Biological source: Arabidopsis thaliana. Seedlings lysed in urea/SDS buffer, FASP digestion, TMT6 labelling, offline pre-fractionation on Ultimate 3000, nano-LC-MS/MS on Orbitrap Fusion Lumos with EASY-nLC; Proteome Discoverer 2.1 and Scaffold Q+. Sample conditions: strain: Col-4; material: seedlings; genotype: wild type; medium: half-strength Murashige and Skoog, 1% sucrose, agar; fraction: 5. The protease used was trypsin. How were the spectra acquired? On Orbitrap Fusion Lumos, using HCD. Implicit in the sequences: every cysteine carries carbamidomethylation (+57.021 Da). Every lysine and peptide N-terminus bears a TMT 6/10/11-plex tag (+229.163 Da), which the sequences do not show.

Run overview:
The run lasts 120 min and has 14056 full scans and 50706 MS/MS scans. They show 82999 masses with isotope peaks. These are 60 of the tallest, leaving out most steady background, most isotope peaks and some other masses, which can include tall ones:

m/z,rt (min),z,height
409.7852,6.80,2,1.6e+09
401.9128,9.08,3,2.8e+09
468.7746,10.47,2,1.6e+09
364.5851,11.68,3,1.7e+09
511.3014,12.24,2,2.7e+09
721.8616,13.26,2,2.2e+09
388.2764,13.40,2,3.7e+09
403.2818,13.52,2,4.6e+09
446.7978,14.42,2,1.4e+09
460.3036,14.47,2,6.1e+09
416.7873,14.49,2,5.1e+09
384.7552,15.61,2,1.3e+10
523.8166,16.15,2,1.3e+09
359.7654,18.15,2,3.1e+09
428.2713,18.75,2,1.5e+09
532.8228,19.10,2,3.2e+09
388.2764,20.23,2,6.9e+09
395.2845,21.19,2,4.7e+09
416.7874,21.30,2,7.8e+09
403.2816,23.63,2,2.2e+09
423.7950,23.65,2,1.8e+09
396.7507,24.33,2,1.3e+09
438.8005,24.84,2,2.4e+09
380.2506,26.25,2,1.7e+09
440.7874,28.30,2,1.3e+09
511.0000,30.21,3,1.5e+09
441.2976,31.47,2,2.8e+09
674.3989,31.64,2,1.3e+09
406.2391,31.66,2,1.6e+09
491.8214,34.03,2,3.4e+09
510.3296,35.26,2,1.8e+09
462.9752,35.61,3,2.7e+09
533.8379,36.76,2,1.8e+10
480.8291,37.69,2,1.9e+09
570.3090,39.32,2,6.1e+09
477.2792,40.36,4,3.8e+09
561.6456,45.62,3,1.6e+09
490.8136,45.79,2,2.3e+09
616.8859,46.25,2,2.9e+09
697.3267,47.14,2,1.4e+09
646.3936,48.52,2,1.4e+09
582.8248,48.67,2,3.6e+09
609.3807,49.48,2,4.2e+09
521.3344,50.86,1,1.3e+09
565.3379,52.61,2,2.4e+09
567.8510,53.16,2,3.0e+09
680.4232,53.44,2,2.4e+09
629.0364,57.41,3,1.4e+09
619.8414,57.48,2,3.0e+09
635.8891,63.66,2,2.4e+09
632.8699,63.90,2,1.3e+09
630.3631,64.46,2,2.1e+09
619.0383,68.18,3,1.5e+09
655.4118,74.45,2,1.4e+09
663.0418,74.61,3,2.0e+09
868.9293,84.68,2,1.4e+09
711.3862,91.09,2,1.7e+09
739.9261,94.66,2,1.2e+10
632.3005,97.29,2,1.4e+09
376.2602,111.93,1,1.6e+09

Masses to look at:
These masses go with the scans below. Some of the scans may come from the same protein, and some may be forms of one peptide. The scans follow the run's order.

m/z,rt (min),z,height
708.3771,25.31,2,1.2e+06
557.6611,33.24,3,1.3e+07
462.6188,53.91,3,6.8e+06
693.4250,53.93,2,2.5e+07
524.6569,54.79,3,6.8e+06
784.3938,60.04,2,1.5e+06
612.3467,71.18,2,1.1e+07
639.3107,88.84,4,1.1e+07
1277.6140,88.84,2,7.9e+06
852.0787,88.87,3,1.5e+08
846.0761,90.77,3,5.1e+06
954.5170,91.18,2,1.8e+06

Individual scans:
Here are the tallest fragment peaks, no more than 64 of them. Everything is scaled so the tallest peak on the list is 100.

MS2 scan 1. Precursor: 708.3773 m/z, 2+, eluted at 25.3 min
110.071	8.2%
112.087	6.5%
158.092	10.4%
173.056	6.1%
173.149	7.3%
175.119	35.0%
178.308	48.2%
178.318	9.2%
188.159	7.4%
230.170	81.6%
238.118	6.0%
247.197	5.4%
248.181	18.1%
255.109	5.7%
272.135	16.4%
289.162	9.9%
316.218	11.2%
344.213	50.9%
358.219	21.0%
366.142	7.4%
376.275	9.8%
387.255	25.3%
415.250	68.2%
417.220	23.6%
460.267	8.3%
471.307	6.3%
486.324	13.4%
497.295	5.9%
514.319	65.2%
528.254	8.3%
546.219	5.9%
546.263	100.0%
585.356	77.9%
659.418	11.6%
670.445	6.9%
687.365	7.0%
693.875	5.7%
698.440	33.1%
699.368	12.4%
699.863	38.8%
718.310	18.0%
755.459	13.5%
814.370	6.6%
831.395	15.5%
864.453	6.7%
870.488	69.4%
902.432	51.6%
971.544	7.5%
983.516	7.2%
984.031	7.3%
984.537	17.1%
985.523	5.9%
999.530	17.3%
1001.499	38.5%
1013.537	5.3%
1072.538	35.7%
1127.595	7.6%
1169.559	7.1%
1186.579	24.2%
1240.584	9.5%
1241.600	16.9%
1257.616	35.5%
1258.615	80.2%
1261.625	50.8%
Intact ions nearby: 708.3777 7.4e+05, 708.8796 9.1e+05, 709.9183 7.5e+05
Plausible peptides:
1. NAVALGDEQNR, 0.99
Peak identities:
112.087,imm(R-NH3)
158.092,y1-NH3
173.056,int(GD)
175.119,y1
230.170,whole tag
272.135,y2-NH3
289.162,y2
316.218,a1
344.213,b1
387.255,a2
415.250,b2
417.220,y3
486.324,a3
497.295,b3-NH3
514.319,b3
528.254,y4-H2O
546.263,y4
585.356,b4
670.445,a5
698.440,b5
699.368,p-H2O 2+
699.863,p-NH3 2+
718.310,y6
755.459,b6
814.370,y7-NH3
831.395,y7
870.488,b7
902.432,y8
999.530,b8
1001.499,y9
1072.538,y10
1127.595,b9

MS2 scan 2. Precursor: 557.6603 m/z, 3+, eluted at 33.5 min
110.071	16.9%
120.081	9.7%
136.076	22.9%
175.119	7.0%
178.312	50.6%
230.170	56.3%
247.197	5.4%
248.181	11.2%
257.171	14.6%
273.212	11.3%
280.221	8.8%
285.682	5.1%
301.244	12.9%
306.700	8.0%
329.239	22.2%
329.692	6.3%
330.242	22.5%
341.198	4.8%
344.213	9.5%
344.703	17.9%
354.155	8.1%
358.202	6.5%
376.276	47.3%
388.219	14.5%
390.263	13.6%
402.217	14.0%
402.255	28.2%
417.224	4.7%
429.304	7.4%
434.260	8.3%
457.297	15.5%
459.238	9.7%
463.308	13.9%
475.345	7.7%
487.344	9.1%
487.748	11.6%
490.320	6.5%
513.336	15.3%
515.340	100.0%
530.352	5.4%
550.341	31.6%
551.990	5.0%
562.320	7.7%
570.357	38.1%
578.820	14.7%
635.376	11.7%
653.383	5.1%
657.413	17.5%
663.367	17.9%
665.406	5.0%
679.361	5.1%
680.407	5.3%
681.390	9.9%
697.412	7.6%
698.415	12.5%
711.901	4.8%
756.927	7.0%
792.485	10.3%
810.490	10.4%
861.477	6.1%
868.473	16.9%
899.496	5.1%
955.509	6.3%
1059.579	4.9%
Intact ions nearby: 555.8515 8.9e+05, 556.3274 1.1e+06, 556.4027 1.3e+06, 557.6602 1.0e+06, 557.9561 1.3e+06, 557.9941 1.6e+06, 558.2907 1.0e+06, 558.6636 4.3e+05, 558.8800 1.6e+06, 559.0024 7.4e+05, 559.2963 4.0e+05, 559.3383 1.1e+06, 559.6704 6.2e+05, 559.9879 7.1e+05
Plausible peptides:
1. TAIPPTYQGHK, 0.99
Peak identities:
110.071,imm(H)
136.076,imm(Y)
230.170,whole tag
257.171,y2 2+
285.682,y3 2+
341.198,y4-NH3 2+
376.276,y1
402.255,b2
487.344,a3
513.336,y2
515.340,b3
551.990,p-NH3 3+
570.357,y3
578.820,y8 2+
680.407,y4-H2O
681.390,y4-NH3
698.415,y4
792.485,b6-H2O
810.490,b6
861.477,y5
1059.579,y7

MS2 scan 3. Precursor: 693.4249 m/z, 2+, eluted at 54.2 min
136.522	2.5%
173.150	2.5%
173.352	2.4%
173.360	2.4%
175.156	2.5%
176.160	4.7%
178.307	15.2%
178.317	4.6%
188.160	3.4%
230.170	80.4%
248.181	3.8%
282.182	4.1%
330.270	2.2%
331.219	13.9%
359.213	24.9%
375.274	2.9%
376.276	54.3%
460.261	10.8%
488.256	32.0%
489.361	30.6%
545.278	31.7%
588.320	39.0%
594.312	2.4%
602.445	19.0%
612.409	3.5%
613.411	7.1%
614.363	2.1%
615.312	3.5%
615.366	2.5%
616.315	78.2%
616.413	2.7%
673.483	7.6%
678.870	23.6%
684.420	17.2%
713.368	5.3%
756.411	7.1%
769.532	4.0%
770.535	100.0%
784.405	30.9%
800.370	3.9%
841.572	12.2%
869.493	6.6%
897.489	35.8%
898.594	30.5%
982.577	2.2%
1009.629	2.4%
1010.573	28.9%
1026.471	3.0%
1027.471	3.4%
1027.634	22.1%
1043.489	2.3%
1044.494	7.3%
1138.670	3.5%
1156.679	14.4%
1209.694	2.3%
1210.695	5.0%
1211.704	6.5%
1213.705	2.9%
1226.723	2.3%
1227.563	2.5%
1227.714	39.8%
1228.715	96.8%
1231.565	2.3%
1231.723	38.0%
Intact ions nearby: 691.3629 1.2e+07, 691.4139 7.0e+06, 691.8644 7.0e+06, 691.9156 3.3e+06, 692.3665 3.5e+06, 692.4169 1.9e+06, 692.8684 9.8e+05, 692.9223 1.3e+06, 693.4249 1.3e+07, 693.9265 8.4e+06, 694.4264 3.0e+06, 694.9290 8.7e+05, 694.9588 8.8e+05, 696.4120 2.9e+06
Plausible peptides:
1. EEGAPALLK, 0.99
Peak identities:
230.170,whole tag
282.182,int(PAL)
331.219,a1
359.213,b1
376.276,y1
460.261,a2
488.256,b2
489.361,y2
545.278,b3
588.320,a4
602.445,y3
616.315,b4
673.483,y4
684.420,p-H2O 2+
713.368,b5
756.411,a6
770.535,y5
784.405,b6
841.572,y6
869.493,a7
897.489,b7
898.594,y7
982.577,a8
1009.629,y8-H2O
1010.573,b8
1027.634,y8

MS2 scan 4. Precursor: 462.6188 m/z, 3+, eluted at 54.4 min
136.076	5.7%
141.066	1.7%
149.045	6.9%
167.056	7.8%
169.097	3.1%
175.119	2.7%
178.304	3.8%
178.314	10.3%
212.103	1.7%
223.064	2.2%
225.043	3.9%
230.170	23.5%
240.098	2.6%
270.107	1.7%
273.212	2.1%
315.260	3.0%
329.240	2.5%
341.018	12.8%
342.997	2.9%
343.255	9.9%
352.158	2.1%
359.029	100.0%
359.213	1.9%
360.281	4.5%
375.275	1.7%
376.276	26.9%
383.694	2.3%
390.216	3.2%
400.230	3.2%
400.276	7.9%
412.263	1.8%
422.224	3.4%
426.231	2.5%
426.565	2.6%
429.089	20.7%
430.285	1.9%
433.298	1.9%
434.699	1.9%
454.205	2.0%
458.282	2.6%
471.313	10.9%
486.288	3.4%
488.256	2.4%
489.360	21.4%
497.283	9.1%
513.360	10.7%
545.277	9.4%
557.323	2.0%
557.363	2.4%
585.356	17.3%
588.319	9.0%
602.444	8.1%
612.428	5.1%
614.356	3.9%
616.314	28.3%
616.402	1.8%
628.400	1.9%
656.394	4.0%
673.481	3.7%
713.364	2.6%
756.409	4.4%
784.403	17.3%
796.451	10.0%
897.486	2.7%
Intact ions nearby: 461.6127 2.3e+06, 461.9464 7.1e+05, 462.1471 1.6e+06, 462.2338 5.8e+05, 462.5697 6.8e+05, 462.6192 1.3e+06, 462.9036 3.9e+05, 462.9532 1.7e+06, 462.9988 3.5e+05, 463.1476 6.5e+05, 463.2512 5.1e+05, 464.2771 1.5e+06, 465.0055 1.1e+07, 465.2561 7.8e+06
Same neutral mass as scan 3, in a different charge state and at about the same time. Recurring here: that scan's b4, b5, b6, b7, y1, y2, y3 and y4.
Plausible peptides:
1. EEGAPALLK, 0.99
Peak identities:
230.170,whole tag
359.213,b1
376.276,y1
488.256,b2
489.360,y2
545.277,b3
588.319,a4
602.444,y3
616.314,b4
673.481,y4
713.364,b5
756.409,a6
784.403,b6
897.486,b7

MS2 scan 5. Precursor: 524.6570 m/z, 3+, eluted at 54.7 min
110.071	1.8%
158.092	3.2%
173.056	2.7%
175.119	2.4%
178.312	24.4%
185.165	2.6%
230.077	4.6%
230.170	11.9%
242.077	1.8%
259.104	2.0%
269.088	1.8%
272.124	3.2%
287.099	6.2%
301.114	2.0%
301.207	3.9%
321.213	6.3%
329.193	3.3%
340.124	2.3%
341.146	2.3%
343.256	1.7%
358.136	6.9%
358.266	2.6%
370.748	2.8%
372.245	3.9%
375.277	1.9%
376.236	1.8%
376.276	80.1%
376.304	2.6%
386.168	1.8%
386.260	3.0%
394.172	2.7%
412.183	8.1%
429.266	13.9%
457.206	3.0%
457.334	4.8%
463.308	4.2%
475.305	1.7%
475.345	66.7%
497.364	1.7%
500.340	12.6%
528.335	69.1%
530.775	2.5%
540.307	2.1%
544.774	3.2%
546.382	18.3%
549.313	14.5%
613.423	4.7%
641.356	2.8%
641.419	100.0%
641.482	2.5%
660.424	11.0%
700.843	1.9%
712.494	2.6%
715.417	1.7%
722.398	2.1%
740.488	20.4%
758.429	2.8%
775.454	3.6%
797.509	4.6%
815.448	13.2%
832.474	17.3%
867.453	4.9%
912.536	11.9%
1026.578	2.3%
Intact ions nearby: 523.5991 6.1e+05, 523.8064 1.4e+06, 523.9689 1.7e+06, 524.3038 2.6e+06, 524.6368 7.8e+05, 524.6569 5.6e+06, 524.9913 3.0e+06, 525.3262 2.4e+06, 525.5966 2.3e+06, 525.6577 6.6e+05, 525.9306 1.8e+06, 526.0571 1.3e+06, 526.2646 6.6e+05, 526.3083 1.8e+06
Plausible peptides:
1. AAGVLVGDNAVK, 0.99
Peak identities:
173.056,int(GD)
230.077,int(DN)
230.170,whole tag
272.124,int(VGD)
287.099,int(GDN)
301.114,int(DNA)
301.207,b1
358.136,int(GDNA)
358.266,y1-H2O
372.245,b2
376.276,y1
386.168,int(VGDN)
429.266,b3
457.334,y2-H2O
475.345,y2
500.340,a4
528.335,b4
546.382,y3
613.423,a5
641.419,b5
660.424,y4
712.494,a6
740.488,b6
758.429,y5-NH3
775.454,y5
797.509,b7
815.448,y6-NH3
832.474,y6
912.536,b8
1026.578,b9

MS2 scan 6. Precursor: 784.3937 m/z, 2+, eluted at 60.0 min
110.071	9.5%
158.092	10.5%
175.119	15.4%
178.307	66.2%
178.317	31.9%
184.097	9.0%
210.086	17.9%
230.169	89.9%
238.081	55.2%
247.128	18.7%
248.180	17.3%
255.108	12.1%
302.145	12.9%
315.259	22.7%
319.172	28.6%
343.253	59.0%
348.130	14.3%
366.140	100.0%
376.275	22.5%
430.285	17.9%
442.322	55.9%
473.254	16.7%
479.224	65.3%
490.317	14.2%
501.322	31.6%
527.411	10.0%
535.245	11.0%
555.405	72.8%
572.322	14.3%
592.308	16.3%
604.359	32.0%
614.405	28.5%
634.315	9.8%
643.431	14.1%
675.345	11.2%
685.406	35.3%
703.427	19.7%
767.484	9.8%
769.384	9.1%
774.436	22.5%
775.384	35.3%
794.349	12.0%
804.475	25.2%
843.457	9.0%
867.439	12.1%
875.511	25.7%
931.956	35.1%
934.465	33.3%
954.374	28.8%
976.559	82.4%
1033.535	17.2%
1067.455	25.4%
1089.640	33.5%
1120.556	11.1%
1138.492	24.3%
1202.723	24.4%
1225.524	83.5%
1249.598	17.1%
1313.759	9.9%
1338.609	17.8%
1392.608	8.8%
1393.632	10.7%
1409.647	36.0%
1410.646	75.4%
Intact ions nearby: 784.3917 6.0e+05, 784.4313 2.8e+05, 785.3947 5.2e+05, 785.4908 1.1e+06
Plausible peptides:
1. LSALCCVSESGR, 0.99
Peak identities:
158.092,y1-NH3
175.119,y1
230.169,whole tag
302.145,y3-NH3
315.259,a1
319.172,y3
343.253,b1
430.285,b2
501.322,b3
535.245,y5
614.405,b4
634.315,y6
774.436,b5
775.384,p-H2O 2+
794.349,y7
934.465,b6
954.374,y8
1033.535,b7
1067.455,y9
1120.556,b8
1138.492,y10
1225.524,y11
1249.598,b9

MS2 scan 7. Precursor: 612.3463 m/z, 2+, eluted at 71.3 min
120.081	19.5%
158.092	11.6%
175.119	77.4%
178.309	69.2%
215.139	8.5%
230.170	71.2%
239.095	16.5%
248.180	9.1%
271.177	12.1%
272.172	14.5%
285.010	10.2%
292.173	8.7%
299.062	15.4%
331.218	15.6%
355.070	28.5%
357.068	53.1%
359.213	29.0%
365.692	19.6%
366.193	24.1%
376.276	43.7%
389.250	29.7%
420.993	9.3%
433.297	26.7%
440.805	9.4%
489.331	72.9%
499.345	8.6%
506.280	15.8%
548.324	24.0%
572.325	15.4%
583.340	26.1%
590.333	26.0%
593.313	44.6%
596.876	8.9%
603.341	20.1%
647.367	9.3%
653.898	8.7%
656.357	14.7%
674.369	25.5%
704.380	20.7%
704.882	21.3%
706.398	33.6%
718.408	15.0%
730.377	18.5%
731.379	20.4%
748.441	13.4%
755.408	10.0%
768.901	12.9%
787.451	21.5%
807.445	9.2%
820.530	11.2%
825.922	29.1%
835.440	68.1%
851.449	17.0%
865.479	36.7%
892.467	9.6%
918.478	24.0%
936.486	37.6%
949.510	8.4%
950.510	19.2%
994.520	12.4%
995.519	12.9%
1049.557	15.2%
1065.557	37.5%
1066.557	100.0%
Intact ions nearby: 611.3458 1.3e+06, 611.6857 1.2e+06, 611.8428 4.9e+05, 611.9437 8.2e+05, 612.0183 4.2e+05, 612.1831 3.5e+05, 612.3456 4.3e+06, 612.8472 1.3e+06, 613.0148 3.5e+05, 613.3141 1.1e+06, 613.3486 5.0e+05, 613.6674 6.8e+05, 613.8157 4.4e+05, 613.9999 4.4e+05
Plausible peptides:
1. EFSIETIR, 0.85
2. EFSIETLR, 0.15
These differ only by I and L, which have the same mass.
Peak identities, taking the likeliest candidate:
120.081,imm(F)
158.092,y1-NH3
175.119,y1
230.170,whole tag
271.177,y2-NH3
331.218,a1
359.213,b1
389.250,y3
506.280,b2
593.313,b3
603.341,p-H2O 2+
706.398,b4
718.408,y6
807.445,a5
835.440,b5
865.479,y7
918.478,b6-H2O
936.486,b6

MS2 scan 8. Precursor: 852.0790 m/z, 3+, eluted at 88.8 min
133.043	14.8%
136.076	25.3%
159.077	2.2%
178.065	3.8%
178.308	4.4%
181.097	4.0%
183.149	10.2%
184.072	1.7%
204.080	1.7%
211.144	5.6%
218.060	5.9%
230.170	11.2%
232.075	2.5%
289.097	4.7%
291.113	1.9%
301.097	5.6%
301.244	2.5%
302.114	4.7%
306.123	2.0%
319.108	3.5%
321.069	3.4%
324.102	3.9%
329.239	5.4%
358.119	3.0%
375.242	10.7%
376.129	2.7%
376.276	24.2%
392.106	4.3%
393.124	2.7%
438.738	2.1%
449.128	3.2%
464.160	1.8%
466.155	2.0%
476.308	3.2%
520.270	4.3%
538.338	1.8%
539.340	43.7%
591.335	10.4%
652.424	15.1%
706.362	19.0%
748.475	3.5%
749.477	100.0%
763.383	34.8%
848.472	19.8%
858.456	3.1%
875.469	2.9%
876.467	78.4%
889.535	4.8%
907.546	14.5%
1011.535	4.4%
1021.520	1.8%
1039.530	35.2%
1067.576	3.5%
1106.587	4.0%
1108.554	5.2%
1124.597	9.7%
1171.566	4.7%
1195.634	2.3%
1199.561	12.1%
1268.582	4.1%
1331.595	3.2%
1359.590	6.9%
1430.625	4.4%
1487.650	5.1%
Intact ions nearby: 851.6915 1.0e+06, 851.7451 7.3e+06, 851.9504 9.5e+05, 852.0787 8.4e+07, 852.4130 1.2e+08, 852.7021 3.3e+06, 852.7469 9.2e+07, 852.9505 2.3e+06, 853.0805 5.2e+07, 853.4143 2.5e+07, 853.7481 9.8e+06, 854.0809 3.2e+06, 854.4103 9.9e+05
Plausible peptides:
1. VFDDGIYCCAGCGTPLYK, 0.99
Peak identities:
133.043,imm(C(cam))
136.076,imm(Y)
159.077,int(GT)
183.149,int(PL-CO)
204.080,int(CA-CO)
211.144,int(PL)
218.060,int(GC)
230.170,whole tag
232.075,int(CA)
289.097,int(CAG)
301.097,int(CGT-H2O)
301.244,a1
319.108,int(CGT)
321.069,int(CC)
324.102,int(YC)
329.239,b1
375.242,y4 2+
376.129,int(GCGT)
376.276,y1
392.106,int(CCA)
449.128,int(CCAG)
476.308,b2
539.340,y2
591.335,b3
652.424,y3
706.362,b4
749.477,y4
763.383,b5
848.472,a6
858.456,b6-H2O
876.467,b6
889.535,y6-H2O
907.546,y6
1011.535,a7
1021.520,b7-H2O
1039.530,b7
1067.576,y7
1106.587,y8-H2O
1124.597,y8
1171.566,a8
1195.634,y9
1199.561,b8
1331.595,a9
1359.590,b9
1430.625,b10
1487.650,b11

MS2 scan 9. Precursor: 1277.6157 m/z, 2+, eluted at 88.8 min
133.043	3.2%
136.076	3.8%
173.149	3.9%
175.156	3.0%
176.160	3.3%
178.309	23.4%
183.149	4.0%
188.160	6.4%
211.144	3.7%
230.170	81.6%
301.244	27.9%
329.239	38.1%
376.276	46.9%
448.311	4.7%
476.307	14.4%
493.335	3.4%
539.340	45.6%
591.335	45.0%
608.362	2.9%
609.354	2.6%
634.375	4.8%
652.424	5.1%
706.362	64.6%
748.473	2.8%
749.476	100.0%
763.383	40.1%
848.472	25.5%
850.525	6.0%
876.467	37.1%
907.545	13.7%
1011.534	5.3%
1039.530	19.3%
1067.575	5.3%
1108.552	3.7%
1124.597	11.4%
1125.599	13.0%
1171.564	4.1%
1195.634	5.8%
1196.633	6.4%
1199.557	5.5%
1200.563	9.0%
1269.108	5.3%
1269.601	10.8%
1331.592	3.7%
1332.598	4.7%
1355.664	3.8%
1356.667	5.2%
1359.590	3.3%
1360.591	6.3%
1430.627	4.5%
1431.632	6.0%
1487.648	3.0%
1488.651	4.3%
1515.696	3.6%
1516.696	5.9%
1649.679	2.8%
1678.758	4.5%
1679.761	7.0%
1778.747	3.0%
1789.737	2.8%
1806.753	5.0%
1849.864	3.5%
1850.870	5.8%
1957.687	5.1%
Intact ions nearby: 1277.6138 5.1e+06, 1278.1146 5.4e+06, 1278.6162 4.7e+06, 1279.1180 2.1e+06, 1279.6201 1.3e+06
The same neutral mass as scan 8, in a different charge state and at about the same time. The peaks in common include that scan's y1, y2, y3, y4, y6, y7, y8 and y9.
Plausible peptides:
1. VFDDGIYCCAGCGTPLYK, 0.99
Peak identities:
133.043,imm(C(cam))
136.076,imm(Y)
183.149,int(PL-CO)
211.144,int(PL)
230.170,whole tag
301.244,a1
329.239,b1
376.276,y1
448.311,a2
476.307,b2
539.340,y2
591.335,b3
652.424,y3
706.362,b4
749.476,y4
763.383,b5
848.472,a6
850.525,y5
876.467,b6
907.545,y6
1011.534,a7
1039.530,b7
1067.575,y7
1124.597,y8
1125.599,y8 isotope
1171.564,a8
1195.634,y9
1196.633,y9 isotope
1199.557,b8
1269.108,p-NH3 2+
1269.601,p-NH3 2+ isotope
1331.592,a9
1332.598,a9 isotope
1355.664,y10
1356.667,y10 isotope
1359.590,b9
1430.627,b10
1431.632,b10 isotope
1487.648,b11
1488.651,b11 isotope
1515.696,y11
1516.696,y11 isotope
1678.758,y12
1679.761,y12 isotope

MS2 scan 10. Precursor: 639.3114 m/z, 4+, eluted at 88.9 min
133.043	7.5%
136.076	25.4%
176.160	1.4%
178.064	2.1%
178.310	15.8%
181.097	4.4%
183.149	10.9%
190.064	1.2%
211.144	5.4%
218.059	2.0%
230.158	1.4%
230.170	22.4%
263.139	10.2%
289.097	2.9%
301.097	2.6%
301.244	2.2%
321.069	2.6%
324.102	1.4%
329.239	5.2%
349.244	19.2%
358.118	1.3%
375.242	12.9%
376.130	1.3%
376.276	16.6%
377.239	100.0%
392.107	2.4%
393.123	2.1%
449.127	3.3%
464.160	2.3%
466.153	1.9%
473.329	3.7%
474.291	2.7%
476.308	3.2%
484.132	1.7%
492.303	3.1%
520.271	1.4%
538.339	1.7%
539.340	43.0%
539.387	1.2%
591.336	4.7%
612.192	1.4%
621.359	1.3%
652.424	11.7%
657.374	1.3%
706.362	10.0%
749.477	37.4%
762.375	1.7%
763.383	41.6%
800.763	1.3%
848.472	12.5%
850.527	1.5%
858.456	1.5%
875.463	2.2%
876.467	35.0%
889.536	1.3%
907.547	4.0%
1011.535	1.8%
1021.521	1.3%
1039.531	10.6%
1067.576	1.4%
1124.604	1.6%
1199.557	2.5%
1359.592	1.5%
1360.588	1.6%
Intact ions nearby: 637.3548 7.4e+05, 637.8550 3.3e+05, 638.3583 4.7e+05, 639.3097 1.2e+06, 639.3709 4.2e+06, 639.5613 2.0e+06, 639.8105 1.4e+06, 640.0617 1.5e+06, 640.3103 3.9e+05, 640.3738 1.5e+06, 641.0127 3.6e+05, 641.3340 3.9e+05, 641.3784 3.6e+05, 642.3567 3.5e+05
The same neutral mass as scan 9, in a different charge state and at about the same time. Shared peaks include scan 9's y1, y2, y3, y4, y5, y6, y7 and y8.
Plausible peptides:
1. VFDDGIYCCAGCGTPLYK, 0.99
Peak identities:
133.043,imm(C(cam))
136.076,imm(Y)
183.149,int(PL-CO)
190.064,int(GC-CO)
211.144,int(PL)
218.059,int(GC)
230.170,whole tag
289.097,int(CAG)
301.244,a1
321.069,int(CC)
324.102,int(YC)
329.239,b1
375.242,y4 2+
376.130,int(GCGT)
376.276,y1
392.107,int(CCA)
449.127,int(CCAG)
476.308,b2
484.132,int(YCC)
539.340,y2
591.336,b3
652.424,y3
706.362,b4
749.477,y4
763.383,b5
848.472,a6
850.527,y5
858.456,b6-H2O
876.467,b6
889.536,y6-H2O
907.547,y6
1011.535,a7
1021.521,b7-H2O
1039.531,b7
1067.576,y7
1124.604,y8
1199.557,b8
1359.592,b9
1360.588,b9 isotope

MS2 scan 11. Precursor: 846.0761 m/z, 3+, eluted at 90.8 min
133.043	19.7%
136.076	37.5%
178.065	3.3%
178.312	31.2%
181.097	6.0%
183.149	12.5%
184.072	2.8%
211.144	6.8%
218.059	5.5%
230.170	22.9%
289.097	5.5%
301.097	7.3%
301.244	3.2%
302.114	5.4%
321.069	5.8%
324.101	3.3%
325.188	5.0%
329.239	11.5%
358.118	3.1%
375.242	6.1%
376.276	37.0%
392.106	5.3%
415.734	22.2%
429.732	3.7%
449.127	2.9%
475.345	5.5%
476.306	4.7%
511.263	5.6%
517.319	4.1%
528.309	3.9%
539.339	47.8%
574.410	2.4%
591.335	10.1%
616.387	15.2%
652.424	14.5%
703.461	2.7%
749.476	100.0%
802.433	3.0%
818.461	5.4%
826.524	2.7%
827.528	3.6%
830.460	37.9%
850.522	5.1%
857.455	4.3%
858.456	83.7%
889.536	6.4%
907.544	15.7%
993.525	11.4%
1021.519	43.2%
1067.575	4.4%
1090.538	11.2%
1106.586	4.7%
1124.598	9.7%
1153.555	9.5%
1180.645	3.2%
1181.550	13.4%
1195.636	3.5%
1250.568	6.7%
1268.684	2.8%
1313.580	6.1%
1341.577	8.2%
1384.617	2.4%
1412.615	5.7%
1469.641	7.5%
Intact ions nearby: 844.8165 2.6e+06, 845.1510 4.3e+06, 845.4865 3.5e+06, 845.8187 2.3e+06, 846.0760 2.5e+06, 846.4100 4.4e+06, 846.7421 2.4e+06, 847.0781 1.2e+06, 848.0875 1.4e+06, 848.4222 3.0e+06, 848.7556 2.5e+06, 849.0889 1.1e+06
Compared with scan 8, this peptide measures about 18.01 Da lighter. Shared peaks include scan 8's y2, y3, y4, y4 2+, y6, y7, y8 and y9. Shifted by that mass: that scan's b6 to 858.456, b7 to 1021.519, b8 to 1181.550, b9 to 1341.577, b10 to 1412.615.
Plausible peptides:
1. VFDD(-h2o)GIYCCAGCGTPLYK, 0.85
Peak identities:
133.043,imm(C(cam))
136.076,imm(Y)
183.149,int(PL-CO)
211.144,int(PL)
218.059,int(GC)
230.170,whole tag
289.097,int(CAG)
301.244,a1
321.069,int(CC)
324.101,int(YC)
329.239,b1
375.242,y4 2+
376.276,y1
392.106,int(CCA)
449.127,int(CCAG)
476.306,b2
539.339,y2
591.335,b3
652.424,y3
749.476,y4
830.460,a6
850.522,y5
858.456,b6
889.536,y6-H2O
907.544,y6
993.525,a7
1021.519,b7
1067.575,y7
1106.586,y8-H2O
1124.598,y8
1153.555,a8
1181.550,b8
1195.636,y9
1313.580,a9
1341.577,b9
1384.617,a10
1412.615,b10
1469.641,b11

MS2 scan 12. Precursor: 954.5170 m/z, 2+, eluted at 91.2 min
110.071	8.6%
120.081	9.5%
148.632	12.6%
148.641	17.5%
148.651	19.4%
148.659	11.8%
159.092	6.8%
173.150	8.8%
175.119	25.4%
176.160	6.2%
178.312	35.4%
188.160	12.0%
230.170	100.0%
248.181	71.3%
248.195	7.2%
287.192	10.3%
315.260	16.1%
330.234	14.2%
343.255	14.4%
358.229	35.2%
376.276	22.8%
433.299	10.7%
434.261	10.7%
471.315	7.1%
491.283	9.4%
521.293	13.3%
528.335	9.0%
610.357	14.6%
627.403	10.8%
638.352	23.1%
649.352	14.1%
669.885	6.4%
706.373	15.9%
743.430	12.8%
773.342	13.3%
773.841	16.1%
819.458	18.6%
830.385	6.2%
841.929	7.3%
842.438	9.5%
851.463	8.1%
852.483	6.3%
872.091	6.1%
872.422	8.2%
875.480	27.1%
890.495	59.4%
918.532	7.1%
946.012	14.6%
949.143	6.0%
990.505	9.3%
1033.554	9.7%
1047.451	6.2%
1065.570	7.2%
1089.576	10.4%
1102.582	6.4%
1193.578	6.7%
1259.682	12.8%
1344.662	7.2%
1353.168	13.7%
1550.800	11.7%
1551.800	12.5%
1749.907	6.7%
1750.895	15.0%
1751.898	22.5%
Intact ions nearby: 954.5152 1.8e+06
Plausible peptides:
1. QYQGIVDCVQTIVR, 0.99
Peak identities:
175.119,y1
230.170,whole tag
330.234,a1
358.229,b1
521.293,b2
649.352,b3
706.373,b4
819.458,b5
875.480,y7
918.532,b6
946.012,p-NH3 2+
990.505,y8
1033.554,b7
1089.576,y9
1193.578,b8
1259.682,y11
1550.800,y13
1551.800,y13 isotope

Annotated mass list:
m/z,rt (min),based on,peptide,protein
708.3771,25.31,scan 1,NAVALGDEQNR,NHL12
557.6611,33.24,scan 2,TAIPPTYQGHK,NHL12
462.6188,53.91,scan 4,EEGAPALLK,SAMC1
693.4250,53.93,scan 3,EEGAPALLK,SAMC1
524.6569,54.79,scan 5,AAGVLVGDNAVK,a variant or close relative of NHL12
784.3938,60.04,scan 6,LSALCCVSESGR,BSK8
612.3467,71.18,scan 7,EFSIETIR,BSK8 (or a close relative)
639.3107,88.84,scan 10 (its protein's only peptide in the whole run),VFDDGIYCCAGCGTPLYK,MSRB2 (rests on one peptide)
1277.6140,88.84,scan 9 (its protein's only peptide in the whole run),VFDDGIYCCAGCGTPLYK,MSRB2 (rests on one peptide)
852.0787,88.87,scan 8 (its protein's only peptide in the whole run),VFDDGIYCCAGCGTPLYK,MSRB2 (rests on one peptide)
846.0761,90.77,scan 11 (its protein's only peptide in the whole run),VFDD(-h2o)GIYCCAGCGTPLYK,MSRB2 (rests on one peptide)
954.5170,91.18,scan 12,QYQGIVDCVQTIVR,SAMC1

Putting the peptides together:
- Scans 1, 2 and 5: 3 peptides of NDR1/HIN1-like protein 12 (NHL12, Q9SJ54) or of its close relatives.
- Scans 3, 4 and 12: 2 peptides of S-adenosylmethionine carrier 1, chloroplastic/mitochondrial (SAMC1, Q94AG6). These scans cover residues 262-284 of its 325 residues.
- Scans 6 and 7: 2 peptides of Serine/threonine-protein kinase BSK8 (BSK8, Q9FHD7). These scans cover residues 8-19 and 43-50 of its 487 residues. 1 of the peptides could also come from a close relative.